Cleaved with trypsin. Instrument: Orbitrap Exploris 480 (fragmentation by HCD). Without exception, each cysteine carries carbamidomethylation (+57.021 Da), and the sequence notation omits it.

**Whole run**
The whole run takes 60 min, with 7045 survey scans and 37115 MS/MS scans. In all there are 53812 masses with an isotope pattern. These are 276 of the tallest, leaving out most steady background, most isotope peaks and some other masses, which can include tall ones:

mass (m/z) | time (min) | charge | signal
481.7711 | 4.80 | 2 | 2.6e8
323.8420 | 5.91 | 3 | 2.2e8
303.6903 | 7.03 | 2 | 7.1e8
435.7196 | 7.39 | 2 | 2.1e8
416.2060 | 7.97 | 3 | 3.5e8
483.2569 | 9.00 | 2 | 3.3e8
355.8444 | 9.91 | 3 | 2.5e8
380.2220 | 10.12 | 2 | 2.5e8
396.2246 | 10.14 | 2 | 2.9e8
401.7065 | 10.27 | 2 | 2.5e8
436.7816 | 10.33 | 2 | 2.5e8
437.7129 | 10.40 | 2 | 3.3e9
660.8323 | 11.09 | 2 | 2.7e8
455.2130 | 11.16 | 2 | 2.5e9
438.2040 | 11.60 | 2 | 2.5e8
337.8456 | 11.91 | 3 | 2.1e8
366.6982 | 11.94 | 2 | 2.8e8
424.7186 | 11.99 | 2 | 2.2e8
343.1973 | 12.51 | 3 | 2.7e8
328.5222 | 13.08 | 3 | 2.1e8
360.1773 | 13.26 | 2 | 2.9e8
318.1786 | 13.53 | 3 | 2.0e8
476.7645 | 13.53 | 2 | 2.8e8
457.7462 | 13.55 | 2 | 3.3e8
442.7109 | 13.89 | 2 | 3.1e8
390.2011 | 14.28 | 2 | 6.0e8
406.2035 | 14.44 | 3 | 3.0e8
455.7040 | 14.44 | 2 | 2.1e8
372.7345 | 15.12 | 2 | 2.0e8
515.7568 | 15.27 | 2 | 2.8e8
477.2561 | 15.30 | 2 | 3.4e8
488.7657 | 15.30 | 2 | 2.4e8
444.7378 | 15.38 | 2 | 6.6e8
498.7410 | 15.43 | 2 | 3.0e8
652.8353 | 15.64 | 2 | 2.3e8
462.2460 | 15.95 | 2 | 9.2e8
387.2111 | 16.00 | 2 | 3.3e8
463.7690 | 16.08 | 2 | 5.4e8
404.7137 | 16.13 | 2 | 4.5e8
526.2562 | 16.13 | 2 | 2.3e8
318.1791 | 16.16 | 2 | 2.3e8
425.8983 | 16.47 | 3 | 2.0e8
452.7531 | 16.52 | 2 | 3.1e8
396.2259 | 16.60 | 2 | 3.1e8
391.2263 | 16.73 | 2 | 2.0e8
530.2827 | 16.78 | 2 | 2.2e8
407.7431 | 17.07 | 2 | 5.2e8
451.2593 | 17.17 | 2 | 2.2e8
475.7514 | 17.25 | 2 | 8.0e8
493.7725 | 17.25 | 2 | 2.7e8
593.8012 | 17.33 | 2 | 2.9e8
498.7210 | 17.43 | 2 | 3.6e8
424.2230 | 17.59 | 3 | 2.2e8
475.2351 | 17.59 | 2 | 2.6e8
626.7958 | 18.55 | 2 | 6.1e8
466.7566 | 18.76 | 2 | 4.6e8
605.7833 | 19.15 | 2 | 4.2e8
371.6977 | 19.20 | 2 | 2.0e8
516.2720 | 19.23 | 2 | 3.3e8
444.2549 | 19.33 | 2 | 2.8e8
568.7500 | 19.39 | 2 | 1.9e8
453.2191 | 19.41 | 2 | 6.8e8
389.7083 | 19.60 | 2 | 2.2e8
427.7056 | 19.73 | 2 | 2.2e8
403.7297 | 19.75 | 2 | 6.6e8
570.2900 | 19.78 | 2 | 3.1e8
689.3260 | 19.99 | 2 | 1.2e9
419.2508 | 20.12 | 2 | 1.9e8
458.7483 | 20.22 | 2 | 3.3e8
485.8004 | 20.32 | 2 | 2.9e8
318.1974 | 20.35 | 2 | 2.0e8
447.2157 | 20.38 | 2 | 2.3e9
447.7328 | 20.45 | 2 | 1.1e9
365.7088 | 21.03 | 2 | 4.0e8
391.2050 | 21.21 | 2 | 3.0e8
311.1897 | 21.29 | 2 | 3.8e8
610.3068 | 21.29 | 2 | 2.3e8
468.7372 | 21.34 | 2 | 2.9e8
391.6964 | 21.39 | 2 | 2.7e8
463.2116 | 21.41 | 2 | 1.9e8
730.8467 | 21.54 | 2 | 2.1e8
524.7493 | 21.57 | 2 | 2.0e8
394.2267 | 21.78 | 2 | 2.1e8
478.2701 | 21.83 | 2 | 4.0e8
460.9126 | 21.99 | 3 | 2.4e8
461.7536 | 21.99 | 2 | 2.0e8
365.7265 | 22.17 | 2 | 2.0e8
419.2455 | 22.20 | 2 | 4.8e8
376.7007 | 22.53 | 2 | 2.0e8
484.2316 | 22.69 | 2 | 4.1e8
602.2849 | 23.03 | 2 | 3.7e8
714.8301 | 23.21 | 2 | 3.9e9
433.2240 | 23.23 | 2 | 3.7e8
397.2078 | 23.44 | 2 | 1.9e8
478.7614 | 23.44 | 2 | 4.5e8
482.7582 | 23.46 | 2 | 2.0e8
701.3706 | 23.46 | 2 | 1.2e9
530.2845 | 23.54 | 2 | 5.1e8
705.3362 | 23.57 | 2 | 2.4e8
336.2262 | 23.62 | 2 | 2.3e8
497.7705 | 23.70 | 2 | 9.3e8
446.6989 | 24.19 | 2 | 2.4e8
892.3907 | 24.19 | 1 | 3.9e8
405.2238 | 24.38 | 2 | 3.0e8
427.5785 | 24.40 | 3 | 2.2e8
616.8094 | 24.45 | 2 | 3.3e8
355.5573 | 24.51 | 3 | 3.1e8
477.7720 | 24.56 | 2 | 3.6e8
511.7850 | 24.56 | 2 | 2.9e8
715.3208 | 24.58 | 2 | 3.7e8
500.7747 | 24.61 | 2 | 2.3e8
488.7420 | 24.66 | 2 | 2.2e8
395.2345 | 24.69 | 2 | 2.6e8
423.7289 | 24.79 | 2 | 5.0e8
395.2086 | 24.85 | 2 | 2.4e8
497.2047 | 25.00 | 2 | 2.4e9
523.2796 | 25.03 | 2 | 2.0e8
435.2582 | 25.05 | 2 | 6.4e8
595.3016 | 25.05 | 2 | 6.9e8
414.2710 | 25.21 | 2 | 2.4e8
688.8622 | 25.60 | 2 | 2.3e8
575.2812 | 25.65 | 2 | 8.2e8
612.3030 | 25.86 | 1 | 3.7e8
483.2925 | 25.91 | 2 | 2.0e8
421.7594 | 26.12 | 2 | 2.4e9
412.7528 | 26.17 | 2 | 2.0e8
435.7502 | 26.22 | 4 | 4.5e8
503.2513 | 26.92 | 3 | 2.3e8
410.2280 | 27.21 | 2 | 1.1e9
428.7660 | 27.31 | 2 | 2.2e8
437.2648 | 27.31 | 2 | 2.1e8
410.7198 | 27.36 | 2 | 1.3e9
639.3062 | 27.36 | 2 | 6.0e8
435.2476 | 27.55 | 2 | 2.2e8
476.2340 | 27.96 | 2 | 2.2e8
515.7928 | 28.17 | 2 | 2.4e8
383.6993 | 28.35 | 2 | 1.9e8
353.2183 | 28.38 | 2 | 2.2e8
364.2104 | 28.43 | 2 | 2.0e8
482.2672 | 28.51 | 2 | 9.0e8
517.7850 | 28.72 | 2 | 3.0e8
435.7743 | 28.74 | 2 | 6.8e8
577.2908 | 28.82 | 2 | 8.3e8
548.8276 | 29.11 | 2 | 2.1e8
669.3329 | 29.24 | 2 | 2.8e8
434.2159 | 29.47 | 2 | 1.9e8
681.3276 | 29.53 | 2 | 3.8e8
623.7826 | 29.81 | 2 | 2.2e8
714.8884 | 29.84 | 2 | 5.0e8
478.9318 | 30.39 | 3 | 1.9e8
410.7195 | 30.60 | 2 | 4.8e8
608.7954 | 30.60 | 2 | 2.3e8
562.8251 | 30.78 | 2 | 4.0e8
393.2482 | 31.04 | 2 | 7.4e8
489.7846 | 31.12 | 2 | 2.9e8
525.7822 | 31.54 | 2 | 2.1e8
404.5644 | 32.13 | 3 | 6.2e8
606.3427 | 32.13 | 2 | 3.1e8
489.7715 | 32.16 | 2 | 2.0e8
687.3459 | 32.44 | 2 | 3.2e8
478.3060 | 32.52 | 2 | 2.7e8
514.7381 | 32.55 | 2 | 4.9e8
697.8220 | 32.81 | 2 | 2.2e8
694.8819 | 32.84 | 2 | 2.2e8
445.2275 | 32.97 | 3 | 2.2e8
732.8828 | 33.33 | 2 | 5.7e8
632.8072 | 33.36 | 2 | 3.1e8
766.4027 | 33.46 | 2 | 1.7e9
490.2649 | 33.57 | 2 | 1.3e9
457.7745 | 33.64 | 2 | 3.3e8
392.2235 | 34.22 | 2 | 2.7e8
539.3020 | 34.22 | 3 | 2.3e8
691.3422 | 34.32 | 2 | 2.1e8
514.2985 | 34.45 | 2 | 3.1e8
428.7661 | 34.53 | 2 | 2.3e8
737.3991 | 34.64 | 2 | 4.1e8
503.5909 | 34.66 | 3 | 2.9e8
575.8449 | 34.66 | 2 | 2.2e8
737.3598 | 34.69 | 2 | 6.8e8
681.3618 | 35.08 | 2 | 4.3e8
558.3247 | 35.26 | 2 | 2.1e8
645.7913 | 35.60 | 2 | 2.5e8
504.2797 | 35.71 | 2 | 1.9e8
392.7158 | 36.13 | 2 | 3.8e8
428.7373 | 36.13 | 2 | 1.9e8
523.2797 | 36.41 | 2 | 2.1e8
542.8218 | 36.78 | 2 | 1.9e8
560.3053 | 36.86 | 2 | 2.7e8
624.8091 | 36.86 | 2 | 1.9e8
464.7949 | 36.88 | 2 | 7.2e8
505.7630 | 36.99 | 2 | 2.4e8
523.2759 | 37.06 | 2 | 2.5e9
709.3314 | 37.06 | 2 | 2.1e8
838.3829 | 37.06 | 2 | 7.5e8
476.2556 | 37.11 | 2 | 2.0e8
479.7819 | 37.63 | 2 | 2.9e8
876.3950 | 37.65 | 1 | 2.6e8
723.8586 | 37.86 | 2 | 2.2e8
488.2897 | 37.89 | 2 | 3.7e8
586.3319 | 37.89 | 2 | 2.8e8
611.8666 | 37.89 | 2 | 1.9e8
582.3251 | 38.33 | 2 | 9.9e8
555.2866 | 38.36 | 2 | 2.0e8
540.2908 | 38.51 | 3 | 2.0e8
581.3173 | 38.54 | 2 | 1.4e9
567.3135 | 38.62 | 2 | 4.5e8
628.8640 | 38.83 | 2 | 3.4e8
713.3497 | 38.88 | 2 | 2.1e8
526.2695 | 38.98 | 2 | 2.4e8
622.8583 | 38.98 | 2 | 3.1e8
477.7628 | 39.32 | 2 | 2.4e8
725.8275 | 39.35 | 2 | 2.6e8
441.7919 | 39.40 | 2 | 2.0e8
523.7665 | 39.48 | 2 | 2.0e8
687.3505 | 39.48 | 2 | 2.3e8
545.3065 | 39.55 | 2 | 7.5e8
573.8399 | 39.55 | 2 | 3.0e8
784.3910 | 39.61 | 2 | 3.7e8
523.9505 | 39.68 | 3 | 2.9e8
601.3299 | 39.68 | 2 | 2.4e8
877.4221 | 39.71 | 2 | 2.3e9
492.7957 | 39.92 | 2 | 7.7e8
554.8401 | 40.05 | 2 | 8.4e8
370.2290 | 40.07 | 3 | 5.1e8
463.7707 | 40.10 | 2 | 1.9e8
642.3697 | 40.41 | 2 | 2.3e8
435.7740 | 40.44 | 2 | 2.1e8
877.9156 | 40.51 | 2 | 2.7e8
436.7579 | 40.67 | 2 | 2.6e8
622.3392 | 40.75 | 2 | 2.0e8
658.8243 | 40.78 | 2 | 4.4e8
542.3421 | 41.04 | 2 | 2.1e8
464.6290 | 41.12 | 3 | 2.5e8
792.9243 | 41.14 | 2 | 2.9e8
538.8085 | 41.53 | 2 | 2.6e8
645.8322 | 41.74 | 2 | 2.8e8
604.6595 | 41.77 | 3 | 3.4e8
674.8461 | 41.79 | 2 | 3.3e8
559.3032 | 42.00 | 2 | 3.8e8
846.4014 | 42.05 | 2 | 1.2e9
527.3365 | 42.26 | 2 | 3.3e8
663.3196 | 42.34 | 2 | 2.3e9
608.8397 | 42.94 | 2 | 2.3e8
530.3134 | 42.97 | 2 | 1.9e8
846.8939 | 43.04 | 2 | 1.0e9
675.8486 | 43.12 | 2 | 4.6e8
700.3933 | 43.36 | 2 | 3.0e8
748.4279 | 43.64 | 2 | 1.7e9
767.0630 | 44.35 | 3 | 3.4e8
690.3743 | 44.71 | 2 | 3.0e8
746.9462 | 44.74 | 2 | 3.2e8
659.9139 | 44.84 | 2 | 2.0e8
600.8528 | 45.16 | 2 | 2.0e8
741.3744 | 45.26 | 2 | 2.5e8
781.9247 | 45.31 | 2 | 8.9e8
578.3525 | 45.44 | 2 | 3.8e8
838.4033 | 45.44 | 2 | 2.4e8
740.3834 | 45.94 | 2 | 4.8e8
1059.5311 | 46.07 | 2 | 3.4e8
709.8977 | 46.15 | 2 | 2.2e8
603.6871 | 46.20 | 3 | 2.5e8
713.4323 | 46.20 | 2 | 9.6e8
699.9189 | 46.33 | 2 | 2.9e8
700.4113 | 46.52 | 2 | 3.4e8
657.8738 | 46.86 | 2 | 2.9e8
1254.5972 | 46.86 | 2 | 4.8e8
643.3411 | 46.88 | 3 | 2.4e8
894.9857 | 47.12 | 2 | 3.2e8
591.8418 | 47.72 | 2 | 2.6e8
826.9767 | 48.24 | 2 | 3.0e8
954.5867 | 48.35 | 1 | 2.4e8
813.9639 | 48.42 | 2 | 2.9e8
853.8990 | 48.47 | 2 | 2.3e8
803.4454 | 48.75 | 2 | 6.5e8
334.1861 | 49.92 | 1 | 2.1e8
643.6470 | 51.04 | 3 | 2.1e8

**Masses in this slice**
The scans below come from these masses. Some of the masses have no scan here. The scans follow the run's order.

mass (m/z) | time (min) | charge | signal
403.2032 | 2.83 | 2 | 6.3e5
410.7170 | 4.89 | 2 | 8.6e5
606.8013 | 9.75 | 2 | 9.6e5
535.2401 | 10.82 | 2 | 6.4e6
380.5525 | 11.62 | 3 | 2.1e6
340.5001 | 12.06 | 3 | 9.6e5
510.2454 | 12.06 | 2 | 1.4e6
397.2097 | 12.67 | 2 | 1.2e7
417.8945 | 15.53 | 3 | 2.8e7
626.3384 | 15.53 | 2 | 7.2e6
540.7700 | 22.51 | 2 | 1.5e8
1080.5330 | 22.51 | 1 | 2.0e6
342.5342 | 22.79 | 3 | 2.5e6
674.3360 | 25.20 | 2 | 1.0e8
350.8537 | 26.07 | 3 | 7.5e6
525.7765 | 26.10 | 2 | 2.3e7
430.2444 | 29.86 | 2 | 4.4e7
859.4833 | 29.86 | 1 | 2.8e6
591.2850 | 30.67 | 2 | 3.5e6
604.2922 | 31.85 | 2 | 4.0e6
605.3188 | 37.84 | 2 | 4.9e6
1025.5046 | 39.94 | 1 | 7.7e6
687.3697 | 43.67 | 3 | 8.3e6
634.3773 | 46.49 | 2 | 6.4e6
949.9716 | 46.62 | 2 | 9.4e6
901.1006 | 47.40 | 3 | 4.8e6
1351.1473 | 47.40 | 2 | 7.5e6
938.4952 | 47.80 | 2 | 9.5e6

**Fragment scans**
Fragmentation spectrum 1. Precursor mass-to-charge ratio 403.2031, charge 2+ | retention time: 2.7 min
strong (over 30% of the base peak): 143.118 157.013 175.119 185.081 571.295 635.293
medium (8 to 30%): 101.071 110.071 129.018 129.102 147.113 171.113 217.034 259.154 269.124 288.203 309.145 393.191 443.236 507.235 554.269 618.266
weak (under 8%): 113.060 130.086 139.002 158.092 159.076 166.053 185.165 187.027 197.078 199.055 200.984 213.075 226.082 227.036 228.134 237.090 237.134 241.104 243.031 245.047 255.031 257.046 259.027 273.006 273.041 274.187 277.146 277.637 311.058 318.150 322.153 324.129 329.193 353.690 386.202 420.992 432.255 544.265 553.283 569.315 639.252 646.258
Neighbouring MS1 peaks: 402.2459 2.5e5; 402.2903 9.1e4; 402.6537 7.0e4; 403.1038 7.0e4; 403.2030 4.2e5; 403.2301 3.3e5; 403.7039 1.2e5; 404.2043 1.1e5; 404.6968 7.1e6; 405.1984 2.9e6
Rank 1: AVQNAM[Oxidation]R, 99%
What each peak is: 175.12 = y1+, 322.15 = y2+, 393.19 = y3+, 507.24 = y4+, 635.29 = y5+, 318.15 = y5++, 171.11 = b2+, 158.09 = y1-NH3+, 329.19 = y3-CH4SO+, 443.24 = y4-CH4SO+, 571.30 = y5-CH4SO+, 618.27 = y5-NH3+, 143.12 = a2+, 101.07 = imm. Q

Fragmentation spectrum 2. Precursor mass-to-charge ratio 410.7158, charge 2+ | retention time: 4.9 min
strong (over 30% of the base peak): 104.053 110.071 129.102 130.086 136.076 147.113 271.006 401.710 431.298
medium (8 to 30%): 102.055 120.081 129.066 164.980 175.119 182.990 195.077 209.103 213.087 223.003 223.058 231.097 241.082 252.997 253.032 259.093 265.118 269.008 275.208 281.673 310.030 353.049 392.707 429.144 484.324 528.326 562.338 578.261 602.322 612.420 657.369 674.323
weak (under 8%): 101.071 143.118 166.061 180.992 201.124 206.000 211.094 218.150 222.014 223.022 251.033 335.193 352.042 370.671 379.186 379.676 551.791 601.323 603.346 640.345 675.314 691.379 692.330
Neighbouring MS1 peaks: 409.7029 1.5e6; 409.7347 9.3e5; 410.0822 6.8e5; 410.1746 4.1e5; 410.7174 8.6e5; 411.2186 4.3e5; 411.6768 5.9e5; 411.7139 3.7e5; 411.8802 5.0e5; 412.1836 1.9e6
Rank 1: EEMGVKK, 95%
What each peak is: 147.11 = y1+, 275.21 = y2+, 431.30 = y4+, 562.34 = y5+, 281.67 = y5++, 691.38 = y6+, 259.09 = b2+, 674.32 = b6+, 129.10 = y1-H2O+, 130.09 = y1-NH3+, 241.08 = b2-H2O+, 429.14 = b4-H2O+, 102.06 = a1+, 231.10 = a2+, 401.71 = prec-H2O++, 104.05 = imm. M

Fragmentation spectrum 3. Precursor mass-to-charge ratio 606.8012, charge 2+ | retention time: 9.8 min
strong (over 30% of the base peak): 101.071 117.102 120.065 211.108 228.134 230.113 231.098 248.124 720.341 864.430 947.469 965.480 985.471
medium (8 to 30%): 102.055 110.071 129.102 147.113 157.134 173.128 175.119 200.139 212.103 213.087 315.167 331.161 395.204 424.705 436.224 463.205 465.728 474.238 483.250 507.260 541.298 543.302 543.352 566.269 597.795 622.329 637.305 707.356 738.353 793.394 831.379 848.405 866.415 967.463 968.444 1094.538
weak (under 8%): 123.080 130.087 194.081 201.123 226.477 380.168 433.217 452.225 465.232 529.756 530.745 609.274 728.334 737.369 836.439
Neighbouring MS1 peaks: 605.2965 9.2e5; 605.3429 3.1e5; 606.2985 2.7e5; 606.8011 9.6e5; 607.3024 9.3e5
Rank 1: VQSGIHGNATQT, 99%
What each peak is: 120.07 = y1+, 248.12 = y2+, 728.33 = y7+, 985.47 = y10+, 228.13 = b2+, 315.17 = b3+, 622.33 = b6+, 793.39 = b8+, 864.43 = b9+, 965.48 = b10+, 102.06 = y1-H2O+, 230.11 = y2-H2O+, 231.10 = y2-NH3+, 331.16 = y3-H2O+, 967.46 = y10-H2O+, 968.44 = y10-NH3+, 211.11 = b2-NH3+, 947.47 = b10-H2O+, 474.24 = b10-H2O++, 200.14 = a2+, 836.44 = a9+, 597.80 = prec-H2O++, 380.17 = internal-HGNA, 395.20 = internal-SGIH, 101.07 = imm. Q, 110.07 = imm. H

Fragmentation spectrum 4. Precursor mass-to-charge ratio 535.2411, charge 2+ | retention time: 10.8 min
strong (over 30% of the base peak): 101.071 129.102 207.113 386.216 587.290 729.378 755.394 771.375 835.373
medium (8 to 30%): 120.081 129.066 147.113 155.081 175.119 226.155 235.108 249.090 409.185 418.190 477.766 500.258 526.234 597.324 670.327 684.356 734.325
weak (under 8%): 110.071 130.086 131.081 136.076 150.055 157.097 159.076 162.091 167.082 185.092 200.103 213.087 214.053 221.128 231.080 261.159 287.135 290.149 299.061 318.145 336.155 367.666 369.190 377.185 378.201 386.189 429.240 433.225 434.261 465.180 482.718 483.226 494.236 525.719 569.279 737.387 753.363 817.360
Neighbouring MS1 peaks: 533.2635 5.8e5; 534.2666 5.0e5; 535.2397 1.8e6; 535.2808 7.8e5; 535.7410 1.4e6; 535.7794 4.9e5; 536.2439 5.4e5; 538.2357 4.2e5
Rank 1: SFTM[Oxidation]SNPNR, 99%
What each peak is: 175.12 = y1+, 386.22 = y3+, 500.26 = y4+, 587.29 = y5+, 734.33 = y6+, 367.67 = y6++, 835.37 = y7+, 418.19 = y7++, 235.11 = b2+, 336.16 = b3+, 369.19 = y3-NH3+, 569.28 = y5-H2O+, 670.33 = y6-CH4SO+, 771.38 = y7-CH4SO+, 817.36 = y7-H2O+, 386.19 = y7-CH4SO++, 409.19 = y7-H2O++, 482.72 = y8-H2O++, 318.15 = b3-H2O+, 465.18 = b4-H2O+, 207.11 = a2+, 526.23 = prec-H2O++, 231.08 = internal-TM[Oxidation]-H2O, 249.09 = internal-TM[Oxidation], 120.08 = imm. F

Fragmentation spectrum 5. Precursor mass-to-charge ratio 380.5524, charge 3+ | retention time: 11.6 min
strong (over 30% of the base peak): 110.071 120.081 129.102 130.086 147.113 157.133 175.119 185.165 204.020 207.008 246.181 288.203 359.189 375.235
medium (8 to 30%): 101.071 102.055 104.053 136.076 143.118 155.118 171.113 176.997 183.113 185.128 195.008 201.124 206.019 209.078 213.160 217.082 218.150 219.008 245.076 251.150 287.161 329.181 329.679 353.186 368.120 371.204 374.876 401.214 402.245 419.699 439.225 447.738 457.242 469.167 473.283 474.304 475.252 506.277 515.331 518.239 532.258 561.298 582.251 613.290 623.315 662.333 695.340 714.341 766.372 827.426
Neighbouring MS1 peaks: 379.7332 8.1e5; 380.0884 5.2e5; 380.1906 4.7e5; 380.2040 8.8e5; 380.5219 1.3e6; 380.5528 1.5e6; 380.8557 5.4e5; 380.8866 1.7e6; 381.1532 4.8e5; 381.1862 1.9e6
Rank 1: KALLTHDDVK, 99%
What each peak is: 147.11 = y1+, 246.18 = y2+, 613.29 = y5+, 714.34 = y6+, 827.43 = y7+, 506.28 = y9++, 447.74 = b8++, 129.10 = y1-H2O+, 130.09 = y1-NH3+, 183.11 = b2-NH3+, 439.23 = b8-NH3++, 374.88 = prec-NH3+++, 368.12 = internal-HDD, 469.17 = internal-THDD, 110.07 = imm. H

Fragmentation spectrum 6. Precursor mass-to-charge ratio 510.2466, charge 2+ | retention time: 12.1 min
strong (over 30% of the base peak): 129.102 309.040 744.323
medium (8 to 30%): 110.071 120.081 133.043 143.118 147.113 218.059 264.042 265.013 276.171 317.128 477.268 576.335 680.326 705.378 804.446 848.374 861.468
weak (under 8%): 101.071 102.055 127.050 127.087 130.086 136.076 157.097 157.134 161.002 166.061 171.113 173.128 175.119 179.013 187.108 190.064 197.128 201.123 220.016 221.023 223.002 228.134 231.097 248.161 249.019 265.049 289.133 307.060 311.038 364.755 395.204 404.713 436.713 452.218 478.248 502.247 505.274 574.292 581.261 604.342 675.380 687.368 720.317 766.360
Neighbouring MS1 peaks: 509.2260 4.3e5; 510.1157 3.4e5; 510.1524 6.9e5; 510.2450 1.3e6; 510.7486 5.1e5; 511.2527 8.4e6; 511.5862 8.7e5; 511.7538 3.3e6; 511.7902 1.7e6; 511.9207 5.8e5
Rank 1: FKYESAM[Oxidation]K, 90%
What each peak is: 147.11 = y1+, 452.22 = y4+, 581.26 = y5+, 744.32 = y6+, 436.71 = y7++, 276.17 = b2+, 129.10 = y1-H2O+, 130.09 = y1-NH3+, 680.33 = y6-CH4SO+, 404.71 = y7-CH4SO++, 478.25 = prec-CH4SO++, 102.06 = imm. E, 120.08 = imm. F, 136.08 = imm. Y

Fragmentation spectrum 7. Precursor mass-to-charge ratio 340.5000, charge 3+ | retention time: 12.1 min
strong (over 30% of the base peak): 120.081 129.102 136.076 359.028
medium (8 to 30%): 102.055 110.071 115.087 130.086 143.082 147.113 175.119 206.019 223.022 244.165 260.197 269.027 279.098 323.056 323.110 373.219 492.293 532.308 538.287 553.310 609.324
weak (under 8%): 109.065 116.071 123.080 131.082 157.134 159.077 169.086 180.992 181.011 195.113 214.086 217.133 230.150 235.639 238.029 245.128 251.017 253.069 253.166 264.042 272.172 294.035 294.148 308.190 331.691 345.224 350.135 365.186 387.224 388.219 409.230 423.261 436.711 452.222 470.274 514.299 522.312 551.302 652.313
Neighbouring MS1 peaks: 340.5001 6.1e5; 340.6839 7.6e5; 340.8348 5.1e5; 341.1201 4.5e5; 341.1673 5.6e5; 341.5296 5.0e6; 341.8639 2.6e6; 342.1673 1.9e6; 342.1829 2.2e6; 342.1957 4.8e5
The same neutral mass as scan 6, at another charge and at about the same time. Shared peaks include scan 6's y1+, y4+ and y7++.
Rank 1: FKYESAM[Oxidation]K, 99%
What each peak is: 147.11 = y1+, 294.15 = y2+, 365.19 = y3+, 452.22 = y4+, 436.71 = y7++, 129.10 = y1-H2O+, 130.09 = y1-NH3+, 230.15 = y2-CH4SO+, 388.22 = y4-CH4SO+, 102.06 = imm. E, 120.08 = imm. F, 136.08 = imm. Y

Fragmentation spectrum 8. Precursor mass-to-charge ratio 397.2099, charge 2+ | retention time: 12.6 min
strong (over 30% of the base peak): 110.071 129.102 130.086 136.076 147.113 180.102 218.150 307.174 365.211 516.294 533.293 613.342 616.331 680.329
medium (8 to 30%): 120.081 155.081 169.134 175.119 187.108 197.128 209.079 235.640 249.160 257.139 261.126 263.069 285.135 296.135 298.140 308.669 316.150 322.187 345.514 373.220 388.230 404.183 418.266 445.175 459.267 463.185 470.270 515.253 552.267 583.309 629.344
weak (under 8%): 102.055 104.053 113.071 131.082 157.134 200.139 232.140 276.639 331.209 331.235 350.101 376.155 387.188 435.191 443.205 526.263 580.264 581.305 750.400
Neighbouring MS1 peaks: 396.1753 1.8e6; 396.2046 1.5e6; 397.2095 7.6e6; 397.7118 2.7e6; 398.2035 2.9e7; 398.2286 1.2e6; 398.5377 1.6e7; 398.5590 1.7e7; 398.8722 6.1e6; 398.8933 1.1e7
Rank 1: LM[Oxidation]DSIAK, 99%
What each peak is: 147.11 = y1+, 218.15 = y2+, 331.24 = y3+, 418.27 = y4+, 533.29 = y5+, 680.33 = y6+, 261.13 = b2+, 376.16 = b3+, 463.19 = b4+, 129.10 = y1-H2O+, 130.09 = y1-NH3+, 200.14 = y2-H2O+, 616.33 = y6-CH4SO+, 197.13 = b2-CH4SO+, 445.18 = b4-H2O+, 583.31 = b6-CH4SO+, 435.19 = a4+, 365.21 = prec-CH4SO++, 298.14 = internal-DSI-H2O, 316.15 = internal-DSI, 350.10 = internal-M[Oxidation]DS, 387.19 = internal-DSIA, 104.05 = imm. M
Probable second peptide in the scan: GTHFHPGAGVGR (3+, m/z 398.20): 175.12 = y1+, 232.14 = y2+, 296.14 = b3+, 331.21 = y3+, 388.23 = y4+, 443.21 = b4+, 459.27 = y5+, 580.26 = b5+, 613.34 = y7+, 750.40 = y8+

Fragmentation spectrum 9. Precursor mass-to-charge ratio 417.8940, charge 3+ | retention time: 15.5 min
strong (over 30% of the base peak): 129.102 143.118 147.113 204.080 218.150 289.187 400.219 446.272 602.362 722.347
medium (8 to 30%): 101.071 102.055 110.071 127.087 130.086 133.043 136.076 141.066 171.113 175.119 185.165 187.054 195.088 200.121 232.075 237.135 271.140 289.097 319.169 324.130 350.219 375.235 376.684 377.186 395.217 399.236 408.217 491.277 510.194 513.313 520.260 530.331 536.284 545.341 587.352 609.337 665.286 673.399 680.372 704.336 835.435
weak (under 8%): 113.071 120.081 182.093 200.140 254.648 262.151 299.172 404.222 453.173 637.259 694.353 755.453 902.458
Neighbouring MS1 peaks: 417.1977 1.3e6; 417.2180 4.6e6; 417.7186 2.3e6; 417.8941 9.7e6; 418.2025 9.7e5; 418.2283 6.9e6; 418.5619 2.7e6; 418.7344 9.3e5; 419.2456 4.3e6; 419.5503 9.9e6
Rank 1: LVHGEEGLQAAK, 99%
What each peak is: 147.11 = y1+, 218.15 = y2+, 289.19 = y3+, 530.33 = y5+, 587.35 = y6+, 902.46 = y9+, 520.26 = y10++, 350.22 = b3+, 536.28 = b5+, 722.35 = b7+, 835.44 = b8+, 129.10 = y1-H2O+, 130.09 = y1-NH3+, 200.14 = y2-H2O+, 399.24 = y4-H2O+, 400.22 = y4-NH3+, 704.34 = b7-H2O+, 185.17 = a2+, 694.35 = a7+, 271.14 = internal-QAA, 299.17 = internal-GLQ, 324.13 = internal-HGE, 453.17 = internal-HGEE, 101.07 = imm. Q, 102.06 = imm. E, 110.07 = imm. H

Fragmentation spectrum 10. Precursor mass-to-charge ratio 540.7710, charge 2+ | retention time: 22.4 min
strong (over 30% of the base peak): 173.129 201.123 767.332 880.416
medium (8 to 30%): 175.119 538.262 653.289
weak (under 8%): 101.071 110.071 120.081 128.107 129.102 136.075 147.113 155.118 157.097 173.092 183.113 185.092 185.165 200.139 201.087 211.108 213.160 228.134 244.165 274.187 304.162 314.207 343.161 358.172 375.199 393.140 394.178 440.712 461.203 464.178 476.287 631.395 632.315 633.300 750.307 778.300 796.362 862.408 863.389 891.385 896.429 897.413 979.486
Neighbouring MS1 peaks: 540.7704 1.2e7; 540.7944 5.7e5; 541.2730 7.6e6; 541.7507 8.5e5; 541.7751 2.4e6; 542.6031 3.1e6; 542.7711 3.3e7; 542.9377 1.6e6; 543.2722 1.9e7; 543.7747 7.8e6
Rank 1: TVINDYAER, 99%
What each peak is: 175.12 = y1+, 304.16 = y2+, 375.20 = y3+, 538.26 = y4+, 653.29 = y5+, 767.33 = y6+, 880.42 = y7+, 440.71 = y7++, 979.49 = y8+, 201.12 = b2+, 314.21 = b3+, 358.17 = y3-NH3+, 750.31 = y6-NH3+, 862.41 = y7-H2O+, 863.39 = y7-NH3+, 183.11 = b2-H2O+, 173.13 = a2+, 173.09 = internal-AE-CO, 185.17 = internal-VI-CO, 200.14 = internal-IN-CO, 201.09 = internal-AE, 213.16 = internal-VI, 228.13 = internal-IN, 343.16 = internal-IND, 393.14 = internal-NDY, 464.18 = internal-NDYA, 136.08 = imm. Y

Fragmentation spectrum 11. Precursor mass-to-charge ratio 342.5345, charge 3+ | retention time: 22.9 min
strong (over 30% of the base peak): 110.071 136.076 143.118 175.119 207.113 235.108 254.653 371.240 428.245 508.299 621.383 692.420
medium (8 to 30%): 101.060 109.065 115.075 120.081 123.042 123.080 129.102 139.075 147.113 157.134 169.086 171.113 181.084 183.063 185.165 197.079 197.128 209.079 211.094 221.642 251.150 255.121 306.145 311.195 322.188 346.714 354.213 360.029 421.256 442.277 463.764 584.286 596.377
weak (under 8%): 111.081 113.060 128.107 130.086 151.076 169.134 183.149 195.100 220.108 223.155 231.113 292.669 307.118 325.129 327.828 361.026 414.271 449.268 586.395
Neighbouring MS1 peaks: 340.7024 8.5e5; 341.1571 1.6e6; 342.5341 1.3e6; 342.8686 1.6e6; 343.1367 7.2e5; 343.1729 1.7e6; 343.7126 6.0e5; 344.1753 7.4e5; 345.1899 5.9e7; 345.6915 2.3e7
Rank 1: VAYALHPVR, 99%
What each peak is: 175.12 = y1+, 371.24 = y3+, 508.30 = y4+, 254.65 = y4++, 621.38 = y5+, 311.20 = y5++, 692.42 = y6+, 346.71 = y6++, 428.25 = y7++, 463.76 = y8++, 171.11 = b2+, 354.21 = y3-NH3+, 143.12 = a2+, 169.13 = internal-PV-CO, 197.13 = internal-PV, 207.11 = internal-AY-CO, 223.16 = internal-LH-CO, 235.11 = internal-AY, 251.15 = internal-LH, 306.15 = internal-AYA, 322.19 = internal-ALH, 110.07 = imm. H, 136.08 = imm. Y

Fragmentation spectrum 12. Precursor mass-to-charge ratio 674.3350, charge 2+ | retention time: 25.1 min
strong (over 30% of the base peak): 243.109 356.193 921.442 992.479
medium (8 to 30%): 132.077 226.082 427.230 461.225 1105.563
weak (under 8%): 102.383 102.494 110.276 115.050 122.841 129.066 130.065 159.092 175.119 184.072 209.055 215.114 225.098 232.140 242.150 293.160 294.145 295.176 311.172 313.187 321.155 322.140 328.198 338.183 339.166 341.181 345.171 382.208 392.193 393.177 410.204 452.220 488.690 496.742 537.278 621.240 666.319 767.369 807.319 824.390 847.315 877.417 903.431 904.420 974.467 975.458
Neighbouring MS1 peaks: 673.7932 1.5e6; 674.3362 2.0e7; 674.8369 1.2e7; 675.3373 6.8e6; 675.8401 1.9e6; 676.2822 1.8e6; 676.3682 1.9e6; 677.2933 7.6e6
Rank 1: NQIAPGTEGGFTR, 99%
What each peak is: 175.12 = y1+, 537.28 = y5+, 666.32 = y6+, 767.37 = y7+, 824.39 = y8+, 921.44 = y9+, 461.23 = y9++, 992.48 = y10+, 496.74 = y10++, 1105.56 = y11+, 243.11 = b2+, 356.19 = b3+, 427.23 = b4+, 903.43 = y9-H2O+, 904.42 = y9-NH3+, 452.22 = y9-H2O++, 974.47 = y10-H2O+, 975.46 = y10-NH3+, 225.10 = b2-H2O+, 226.08 = b2-NH3+, 338.18 = b3-H2O+, 339.17 = b3-NH3+, 410.20 = b4-NH3+, 215.11 = a2+, 328.20 = a3+, 115.05 = internal-GG, 242.15 = internal-QI, 313.19 = internal-QIA

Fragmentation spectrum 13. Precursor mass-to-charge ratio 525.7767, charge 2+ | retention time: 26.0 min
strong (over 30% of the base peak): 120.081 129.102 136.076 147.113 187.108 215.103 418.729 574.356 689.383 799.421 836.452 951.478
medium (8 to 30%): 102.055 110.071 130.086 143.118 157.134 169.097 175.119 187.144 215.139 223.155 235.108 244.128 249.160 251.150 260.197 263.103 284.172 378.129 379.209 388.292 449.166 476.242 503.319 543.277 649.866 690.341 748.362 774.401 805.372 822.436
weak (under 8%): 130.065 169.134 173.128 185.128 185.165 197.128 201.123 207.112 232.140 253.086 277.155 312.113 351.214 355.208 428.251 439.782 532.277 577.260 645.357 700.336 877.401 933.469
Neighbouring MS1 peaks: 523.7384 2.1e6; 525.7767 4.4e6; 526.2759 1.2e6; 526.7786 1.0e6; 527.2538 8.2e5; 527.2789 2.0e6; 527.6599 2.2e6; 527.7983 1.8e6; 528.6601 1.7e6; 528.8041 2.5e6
Rank 1: VDFDADKLK, 99%
What each peak is: 147.11 = y1+, 260.20 = y2+, 388.29 = y3+, 503.32 = y4+, 574.36 = y5+, 689.38 = y6+, 836.45 = y7+, 418.73 = y7++, 951.48 = y8+, 476.24 = y8++, 215.10 = b2+, 129.10 = y1-H2O+, 130.09 = y1-NH3+, 933.47 = y8-H2O+, 187.11 = a2+, 235.11 = internal-DF-CO, 244.13 = internal-DK, 263.10 = internal-DF, 378.13 = internal-DFD, 428.25 = internal-ADKL, 449.17 = internal-DFDA, 120.08 = imm. F

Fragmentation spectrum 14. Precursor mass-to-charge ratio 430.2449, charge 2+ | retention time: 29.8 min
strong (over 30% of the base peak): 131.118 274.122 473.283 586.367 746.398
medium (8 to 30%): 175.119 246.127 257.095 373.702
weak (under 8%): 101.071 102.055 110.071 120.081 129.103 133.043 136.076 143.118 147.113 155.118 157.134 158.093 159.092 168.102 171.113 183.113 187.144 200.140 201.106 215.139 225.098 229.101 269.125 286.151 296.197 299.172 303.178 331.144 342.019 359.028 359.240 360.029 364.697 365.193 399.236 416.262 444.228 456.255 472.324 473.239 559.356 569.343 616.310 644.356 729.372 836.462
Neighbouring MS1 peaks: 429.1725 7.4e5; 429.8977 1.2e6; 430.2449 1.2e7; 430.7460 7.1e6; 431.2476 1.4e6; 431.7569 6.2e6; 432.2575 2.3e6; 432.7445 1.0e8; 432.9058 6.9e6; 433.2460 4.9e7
Rank 1: ICLGLQR, 99%
What each peak is: 175.12 = y1+, 303.18 = y2+, 416.26 = y3+, 473.28 = y4+, 586.37 = y5+, 746.40 = y6+, 373.70 = y6++, 274.12 = b2+, 444.23 = b4+, 158.09 = y1-NH3+, 286.15 = y2-NH3+, 399.24 = y3-NH3+, 456.26 = y4-NH3+, 569.34 = y5-NH3+, 729.37 = y6-NH3+, 365.19 = y6-NH3++, 246.13 = a2+, 143.12 = internal-LG-CO, 171.11 = internal-LG, 299.17 = internal-GLQ, 331.14 = internal-CLG, 101.07 = imm. Q, 133.04 = imm. C(cam)

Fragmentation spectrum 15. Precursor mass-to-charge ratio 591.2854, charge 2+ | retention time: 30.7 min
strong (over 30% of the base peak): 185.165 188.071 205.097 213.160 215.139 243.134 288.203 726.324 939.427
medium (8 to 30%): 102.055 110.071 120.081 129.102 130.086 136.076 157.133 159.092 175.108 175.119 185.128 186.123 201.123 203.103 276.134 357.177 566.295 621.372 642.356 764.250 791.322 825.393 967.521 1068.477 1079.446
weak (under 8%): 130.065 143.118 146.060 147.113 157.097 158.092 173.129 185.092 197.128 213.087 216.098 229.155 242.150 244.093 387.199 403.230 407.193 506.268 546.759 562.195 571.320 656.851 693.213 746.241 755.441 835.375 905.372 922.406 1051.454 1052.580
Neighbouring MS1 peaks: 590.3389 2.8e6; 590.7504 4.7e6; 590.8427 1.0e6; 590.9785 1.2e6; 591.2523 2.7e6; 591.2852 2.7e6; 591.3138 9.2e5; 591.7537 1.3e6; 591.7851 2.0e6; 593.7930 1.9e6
Rank 1: LENVCYDIR, 99%
What each peak is: 175.12 = y1+, 288.20 = y2+, 403.23 = y3+, 566.30 = y4+, 726.32 = y5+, 825.39 = y6+, 939.43 = y7+, 1068.48 = y8+, 243.13 = b2+, 357.18 = b3+, 158.09 = y1-NH3+, 922.41 = y7-NH3+, 1051.45 = y8-NH3+, 215.14 = a2+, 102.06 = imm. E, 136.08 = imm. Y

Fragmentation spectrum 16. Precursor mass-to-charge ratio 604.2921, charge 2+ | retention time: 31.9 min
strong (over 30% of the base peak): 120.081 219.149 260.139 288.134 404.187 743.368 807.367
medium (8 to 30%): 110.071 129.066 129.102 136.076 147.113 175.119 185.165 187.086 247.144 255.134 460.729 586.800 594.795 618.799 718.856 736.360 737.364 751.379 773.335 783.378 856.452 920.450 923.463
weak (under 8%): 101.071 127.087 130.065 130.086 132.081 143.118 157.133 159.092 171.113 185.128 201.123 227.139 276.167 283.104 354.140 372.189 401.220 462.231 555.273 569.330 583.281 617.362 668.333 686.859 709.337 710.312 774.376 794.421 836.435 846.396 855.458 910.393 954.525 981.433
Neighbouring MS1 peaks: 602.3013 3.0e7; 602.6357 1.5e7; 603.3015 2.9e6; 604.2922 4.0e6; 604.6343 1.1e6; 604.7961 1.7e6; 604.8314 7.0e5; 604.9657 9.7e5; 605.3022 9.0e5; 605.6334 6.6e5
Rank 1: TWLPTM[Oxidation]GETR, 99%
What each peak is: 175.12 = y1+, 276.17 = y2+, 462.23 = y4+, 710.31 = y6+, 807.37 = y7+, 404.19 = y7++, 920.45 = y8+, 460.73 = y8++, 288.13 = b2+, 401.22 = b3+, 743.37 = y7-CH4SO+, 372.19 = y7-CH4SO++, 856.45 = y8-CH4SO+, 260.14 = a2+, 159.09 = imm. W

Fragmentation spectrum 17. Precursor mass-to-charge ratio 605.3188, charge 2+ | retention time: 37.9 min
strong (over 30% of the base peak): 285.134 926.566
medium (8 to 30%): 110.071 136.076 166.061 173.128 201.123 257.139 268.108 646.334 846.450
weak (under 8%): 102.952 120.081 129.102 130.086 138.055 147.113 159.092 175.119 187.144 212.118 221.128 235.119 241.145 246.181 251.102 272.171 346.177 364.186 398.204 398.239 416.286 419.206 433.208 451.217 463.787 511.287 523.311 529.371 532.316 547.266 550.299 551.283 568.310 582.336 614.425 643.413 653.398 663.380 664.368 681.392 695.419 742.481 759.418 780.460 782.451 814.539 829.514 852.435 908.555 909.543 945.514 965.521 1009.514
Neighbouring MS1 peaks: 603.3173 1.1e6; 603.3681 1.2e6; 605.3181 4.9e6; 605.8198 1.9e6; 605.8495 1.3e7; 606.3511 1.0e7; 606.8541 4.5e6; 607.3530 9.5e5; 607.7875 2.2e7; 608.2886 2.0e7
Rank 1: SLYSIVQM[Oxidation]PR, 99%
What each peak is: 175.12 = y1+, 272.17 = y2+, 419.21 = y3+, 547.27 = y4+, 646.33 = y5+, 759.42 = y6+, 846.45 = y7+, 1009.51 = y8+, 201.12 = b2+, 364.19 = b3+, 451.22 = b4+, 582.34 = y5-CH4SO+, 695.42 = y6-CH4SO+, 782.45 = y7-CH4SO+, 945.51 = y8-CH4SO+, 346.18 = b3-H2O+, 433.21 = b4-H2O+, 173.13 = a2+, 136.08 = imm. Y

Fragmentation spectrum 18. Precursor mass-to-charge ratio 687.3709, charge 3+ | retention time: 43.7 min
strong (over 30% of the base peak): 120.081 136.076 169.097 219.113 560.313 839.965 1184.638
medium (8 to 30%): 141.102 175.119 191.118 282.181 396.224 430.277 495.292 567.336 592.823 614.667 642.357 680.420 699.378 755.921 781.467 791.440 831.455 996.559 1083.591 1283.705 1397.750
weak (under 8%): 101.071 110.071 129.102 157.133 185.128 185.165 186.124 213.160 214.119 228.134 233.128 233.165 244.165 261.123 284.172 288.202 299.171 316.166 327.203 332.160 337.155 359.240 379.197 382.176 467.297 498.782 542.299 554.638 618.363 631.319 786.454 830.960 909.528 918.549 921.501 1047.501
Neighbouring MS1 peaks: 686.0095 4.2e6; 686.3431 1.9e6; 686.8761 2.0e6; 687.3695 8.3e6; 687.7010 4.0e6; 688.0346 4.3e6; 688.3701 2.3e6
Rank 1: FAYPAINVTSSQTLHAALR, 99%
What each peak is: 175.12 = y1+, 288.20 = y2+, 359.24 = y3+, 430.28 = y4+, 567.34 = y5+, 284.17 = y5++, 680.42 = y6+, 781.47 = y7+, 909.53 = y8+, 996.56 = y9+, 498.78 = y9++, 1083.59 = y10+, 542.30 = y10++, 1184.64 = y11+, 592.82 = y11++, 1283.71 = y12+, 642.36 = y12++, 1397.75 = y13+, 699.38 = y13++, 755.92 = y14++, 791.44 = y15++, 839.97 = y16++, 560.31 = y16+++, 921.50 = y17++, 614.67 = y17+++, 219.11 = b2+, 382.18 = b3+, 830.96 = y16-H2O++, 831.46 = y16-NH3++, 191.12 = a2+, 141.10 = internal-PA-CO, 157.13 = internal-AI-CO, 169.10 = internal-PA, 185.13 = internal-AI, 186.12 = internal-NV-CO, 214.12 = internal-NV, 228.13 = internal-IN, 233.13 = internal-YP-CO, 261.12 = internal-YP, 282.18 = internal-PAI, 299.17 = internal-AIN, 327.20 = internal-INV, 332.16 = internal-AYP, 396.22 = internal-PAIN, 495.29 = internal-PAINV, 101.07 = imm. Q, 110.07 = imm. H, 120.08 = imm. F, 136.08 = imm. Y

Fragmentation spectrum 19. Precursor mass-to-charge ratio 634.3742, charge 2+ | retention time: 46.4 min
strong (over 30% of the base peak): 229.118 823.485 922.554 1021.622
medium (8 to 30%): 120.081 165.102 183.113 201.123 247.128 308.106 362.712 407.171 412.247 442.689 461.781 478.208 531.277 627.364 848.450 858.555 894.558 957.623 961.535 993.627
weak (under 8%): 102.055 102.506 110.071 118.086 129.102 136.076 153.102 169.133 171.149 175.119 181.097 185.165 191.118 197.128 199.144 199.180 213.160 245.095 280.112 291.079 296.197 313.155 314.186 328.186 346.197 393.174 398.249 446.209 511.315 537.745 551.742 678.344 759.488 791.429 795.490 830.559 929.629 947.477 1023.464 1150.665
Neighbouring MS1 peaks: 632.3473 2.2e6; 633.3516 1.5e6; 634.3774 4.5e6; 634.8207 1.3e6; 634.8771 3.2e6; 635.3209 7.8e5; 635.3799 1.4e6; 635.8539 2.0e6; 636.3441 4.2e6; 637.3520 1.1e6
Rank 1: RPM[Oxidation]ILPVVVEV, 98%
What each peak is: 118.09 = y1+, 247.13 = y2+, 346.20 = y3+, 627.36 = b5+, 314.19 = b5++, 362.71 = b6++, 823.49 = b7+, 412.25 = b7++, 922.55 = b8+, 461.78 = b8++, 1021.62 = b9+, 511.32 = b9++, 1150.67 = b10+, 229.12 = y2-H2O+, 328.19 = y3-H2O+, 759.49 = b7-CH4SO+, 858.56 = b8-CH4SO+, 957.62 = b9-CH4SO+, 795.49 = a7+, 894.56 = a8+, 993.63 = a9+, 169.13 = internal-PV-CO, 171.15 = internal-VV-CO, 197.13 = internal-PV, 199.14 = internal-VV, 245.10 = internal-PM[Oxidation], 296.20 = internal-PVV, 102.06 = imm. E
Probable second peptide in the scan: FCLGLFPEASK (2+, m/z 634.82): 308.11 = b2+, 478.21 = b4+, 531.28 = y5+, 678.34 = y6+, 791.43 = y7+, 848.45 = y8+, 961.54 = y9+

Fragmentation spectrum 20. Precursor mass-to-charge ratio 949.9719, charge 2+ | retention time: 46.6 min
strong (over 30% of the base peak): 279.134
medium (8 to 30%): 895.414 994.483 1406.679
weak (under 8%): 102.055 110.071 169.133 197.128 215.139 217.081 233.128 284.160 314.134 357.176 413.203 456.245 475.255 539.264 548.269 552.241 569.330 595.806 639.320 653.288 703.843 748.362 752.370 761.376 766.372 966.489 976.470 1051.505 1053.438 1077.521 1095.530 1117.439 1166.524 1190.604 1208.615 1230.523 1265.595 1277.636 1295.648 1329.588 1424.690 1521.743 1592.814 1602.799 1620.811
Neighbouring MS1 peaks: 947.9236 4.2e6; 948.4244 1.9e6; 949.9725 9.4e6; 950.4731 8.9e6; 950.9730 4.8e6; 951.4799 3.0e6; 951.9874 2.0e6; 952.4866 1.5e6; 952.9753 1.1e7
Rank 1: AIDDHTLEVTLSEPVPY, 99%
What each peak is: 279.13 = y2+, 475.26 = y4+, 552.24 = b5+, 653.29 = b6+, 766.37 = b7+, 895.41 = b8+, 994.48 = b9+, 1095.53 = b10+, 548.27 = b10++, 1208.62 = b11+, 1295.65 = b12+, 1424.69 = b13+, 1521.74 = b14+, 761.38 = b14++, 1620.81 = b15+, 748.36 = b7-H2O+, 976.47 = b9-H2O+, 1077.52 = b10-H2O+, 539.26 = b10-H2O++, 1190.60 = b11-H2O+, 595.81 = b11-H2O++, 1277.64 = b12-H2O+, 639.32 = b12-H2O++, 1406.68 = b13-H2O+, 703.84 = b13-H2O++, 752.37 = b14-H2O++, 1602.80 = b15-H2O+, 966.49 = a9+, 1592.81 = a15+, 169.13 = internal-PV-CO, 197.13 = internal-PV, 215.14 = internal-TL, 217.08 = internal-SE, 314.13 = internal-SEP, 413.20 = internal-SEPV, 102.06 = imm. E, 110.07 = imm. H

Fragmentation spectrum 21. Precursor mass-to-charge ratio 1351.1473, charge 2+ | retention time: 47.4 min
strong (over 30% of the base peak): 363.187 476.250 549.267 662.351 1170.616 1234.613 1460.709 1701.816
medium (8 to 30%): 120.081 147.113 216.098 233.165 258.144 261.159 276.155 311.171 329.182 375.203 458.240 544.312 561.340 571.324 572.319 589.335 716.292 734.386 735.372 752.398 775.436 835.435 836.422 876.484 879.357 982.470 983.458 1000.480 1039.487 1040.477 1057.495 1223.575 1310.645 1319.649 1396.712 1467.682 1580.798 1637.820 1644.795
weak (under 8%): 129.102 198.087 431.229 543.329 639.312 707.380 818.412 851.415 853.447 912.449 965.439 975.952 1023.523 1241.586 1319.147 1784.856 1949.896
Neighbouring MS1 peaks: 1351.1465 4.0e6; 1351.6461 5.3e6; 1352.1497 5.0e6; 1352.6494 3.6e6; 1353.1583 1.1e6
Rank 1: FLNTLYTM[Oxidation]GPSPEPNM[Oxidation]TILWSEK, 99%
What each peak is: 147.11 = y1+, 276.16 = y2+, 363.19 = y3+, 549.27 = y4+, 662.35 = y5+, 775.44 = y6+, 876.48 = y7+, 1023.52 = y8+, 1234.61 = y10+, 1460.71 = y12+, 1644.80 = y14+, 1701.82 = y15+, 851.42 = y15++, 1949.90 = y17+, 261.16 = b2+, 375.20 = b3+, 476.25 = b4+, 589.34 = b5+, 752.40 = b6+, 853.45 = b7+, 1000.48 = b8+, 1057.50 = b9+, 1241.59 = b11+, 1467.68 = b13+, 129.10 = y1-H2O+, 258.14 = y2-H2O+, 1170.62 = y10-CH4SO+, 1396.71 = y12-CH4SO+, 1580.80 = y14-CH4SO+, 1637.82 = y15-CH4SO+, 1784.86 = y16-CH4SO+, 458.24 = b4-H2O+, 571.32 = b5-H2O+, 734.39 = b6-H2O+, 735.37 = b6-NH3+, 835.44 = b7-H2O+, 836.42 = b7-NH3+, 982.47 = b8-H2O+, 983.46 = b8-NH3+, 1039.49 = b9-H2O+, 1040.48 = b9-NH3+, 1223.58 = b11-H2O+, 233.17 = a2+, 561.34 = a5+, 1319.15 = prec-CH4SO++, 198.09 = internal-NT-H2O, 216.10 = internal-NT, 311.17 = internal-LNT-H2O, 329.18 = internal-LNT, 120.08 = imm. F, 1319.65 = prec-CH4SO++ iso1

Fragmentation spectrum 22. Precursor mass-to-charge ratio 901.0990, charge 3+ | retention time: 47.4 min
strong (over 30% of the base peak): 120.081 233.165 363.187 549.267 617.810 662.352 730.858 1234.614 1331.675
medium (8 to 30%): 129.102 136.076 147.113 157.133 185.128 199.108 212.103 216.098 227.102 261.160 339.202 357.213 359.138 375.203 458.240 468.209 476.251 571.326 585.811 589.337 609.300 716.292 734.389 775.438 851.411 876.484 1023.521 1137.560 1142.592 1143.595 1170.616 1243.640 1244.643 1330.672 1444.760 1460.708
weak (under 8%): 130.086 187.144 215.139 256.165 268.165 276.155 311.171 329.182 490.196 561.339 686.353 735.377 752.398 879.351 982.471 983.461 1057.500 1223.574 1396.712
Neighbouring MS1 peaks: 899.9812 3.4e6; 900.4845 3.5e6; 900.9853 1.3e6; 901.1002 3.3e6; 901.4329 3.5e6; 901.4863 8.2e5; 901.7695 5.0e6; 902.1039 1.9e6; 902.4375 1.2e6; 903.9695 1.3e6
Same neutral mass as scan 21, in a different charge state and at about the same time. Recurring here: that scan's y4+, y5+, y6+, y7+, y8+, y10+, y12+ and y15++.
Rank 1: FLNTLYTM[Oxidation]GPSPEPNM[Oxidation]TILWSEK, 99%
What each peak is: 147.11 = y1+, 276.16 = y2+, 363.19 = y3+, 549.27 = y4+, 662.35 = y5+, 775.44 = y6+, 876.48 = y7+, 1023.52 = y8+, 1137.56 = y9+, 1234.61 = y10+, 617.81 = y10++, 1460.71 = y12+, 730.86 = y12++, 851.41 = y15++, 261.16 = b2+, 375.20 = b3+, 476.25 = b4+, 589.34 = b5+, 752.40 = b6+, 1057.50 = b9+, 129.10 = y1-H2O+, 130.09 = y1-NH3+, 1170.62 = y10-CH4SO+, 585.81 = y10-CH4SO++, 609.30 = y10-NH3++, 1396.71 = y12-CH4SO+, 458.24 = b4-H2O+, 571.33 = b5-H2O+, 734.39 = b6-H2O+, 735.38 = b6-NH3+, 982.47 = b8-H2O+, 983.46 = b8-NH3+, 1223.57 = b11-H2O+, 233.17 = a2+, 561.34 = a5+, 187.14 = internal-TL-CO, 199.11 = internal-PE-CO, 212.10 = internal-PN, 215.14 = internal-TL, 216.10 = internal-NT, 227.10 = internal-PE, 311.17 = internal-LNT-H2O, 329.18 = internal-LNT, 359.14 = internal-PNM[Oxidation], 686.35 = internal-PNM[Oxidation]TIL, 120.08 = imm. F, 136.08 = imm. Y

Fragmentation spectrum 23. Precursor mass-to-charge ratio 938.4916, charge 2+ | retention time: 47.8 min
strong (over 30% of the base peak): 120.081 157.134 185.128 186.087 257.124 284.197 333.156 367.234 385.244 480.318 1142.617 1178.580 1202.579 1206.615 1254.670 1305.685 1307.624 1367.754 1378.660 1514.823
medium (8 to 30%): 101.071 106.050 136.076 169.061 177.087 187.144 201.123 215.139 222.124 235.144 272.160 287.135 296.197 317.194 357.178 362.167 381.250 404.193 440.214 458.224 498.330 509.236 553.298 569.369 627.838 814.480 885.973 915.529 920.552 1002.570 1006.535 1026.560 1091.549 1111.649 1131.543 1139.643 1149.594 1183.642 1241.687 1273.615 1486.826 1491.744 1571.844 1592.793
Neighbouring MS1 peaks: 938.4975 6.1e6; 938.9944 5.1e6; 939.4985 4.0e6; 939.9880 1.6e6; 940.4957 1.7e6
Rank 1: AIVTLAEGDRIDIFGQAS, 99%
What each peak is: 106.05 = y1+, 177.09 = y2+, 362.17 = y4+, 509.24 = y5+, 1006.54 = y9+, 1178.58 = y11+, 1307.62 = y12+, 1378.66 = y13+, 1491.74 = y14+, 1592.79 = y15+, 185.13 = b2+, 284.20 = b3+, 385.24 = b4+, 498.33 = b5+, 569.37 = b6+, 1026.56 = b10+, 1139.64 = b11+, 1254.67 = b12+, 627.84 = b12++, 1367.75 = b13+, 1514.82 = b14+, 1571.84 = b15+, 885.97 = b17++, 287.14 = y3-H2O+, 367.23 = b4-H2O+, 480.32 = b5-H2O+, 157.13 = a2+, 1111.65 = a11+, 1486.83 = a14+, 186.09 = internal-GQ, 187.14 = internal-TL-CO, 201.12 = internal-VT, 215.14 = internal-TL, 257.12 = internal-GQA, 333.16 = internal-FGQ, 404.19 = internal-FGQA, 101.07 = imm. Q, 120.08 = imm. F

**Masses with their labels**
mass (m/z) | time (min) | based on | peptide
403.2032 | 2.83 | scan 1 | AVQNAM[Oxidation]R
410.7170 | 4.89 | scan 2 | EEMGVKK
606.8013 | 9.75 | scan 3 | VQSGIHGNATQT
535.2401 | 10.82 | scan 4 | SFTM[Oxidation]SNPNR
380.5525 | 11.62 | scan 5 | KALLTHDDVK
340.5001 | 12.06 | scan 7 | FKYESAM[Oxidation]K
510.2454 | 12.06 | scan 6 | FKYESAM[Oxidation]K
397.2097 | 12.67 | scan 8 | LM[Oxidation]DSIAK
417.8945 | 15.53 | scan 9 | LVHGEEGLQAAK
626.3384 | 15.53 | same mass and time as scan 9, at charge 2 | LVHGEEGLQAAK
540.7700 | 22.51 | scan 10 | TVINDYAER
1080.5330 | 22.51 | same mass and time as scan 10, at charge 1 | TVINDYAER
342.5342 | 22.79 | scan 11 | VAYALHPVR
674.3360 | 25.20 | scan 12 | NQIAPGTEGGFTR
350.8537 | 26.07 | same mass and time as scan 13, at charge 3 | VDFDADKLK
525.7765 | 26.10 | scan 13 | VDFDADKLK
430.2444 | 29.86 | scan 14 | ICLGLQR
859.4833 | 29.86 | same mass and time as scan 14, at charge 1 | ICLGLQR
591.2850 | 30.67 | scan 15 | LENVCYDIR
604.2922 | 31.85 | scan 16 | TWLPTM[Oxidation]GETR
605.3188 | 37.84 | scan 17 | SLYSIVQM[Oxidation]PR
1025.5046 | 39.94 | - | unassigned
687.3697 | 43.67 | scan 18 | FAYPAINVTSSQTLHAALR
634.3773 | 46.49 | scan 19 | RPM[Oxidation]ILPVVVEV
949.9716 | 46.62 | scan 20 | AIDDHTLEVTLSEPVPY
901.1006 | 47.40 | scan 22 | FLNTLYTM[Oxidation]GPSPEPNM[Oxidation]TILWSEK
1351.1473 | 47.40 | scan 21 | FLNTLYTM[Oxidation]GPSPEPNM[Oxidation]TILWSEK
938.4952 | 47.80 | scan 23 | AIVTLAEGDRIDIFGQAS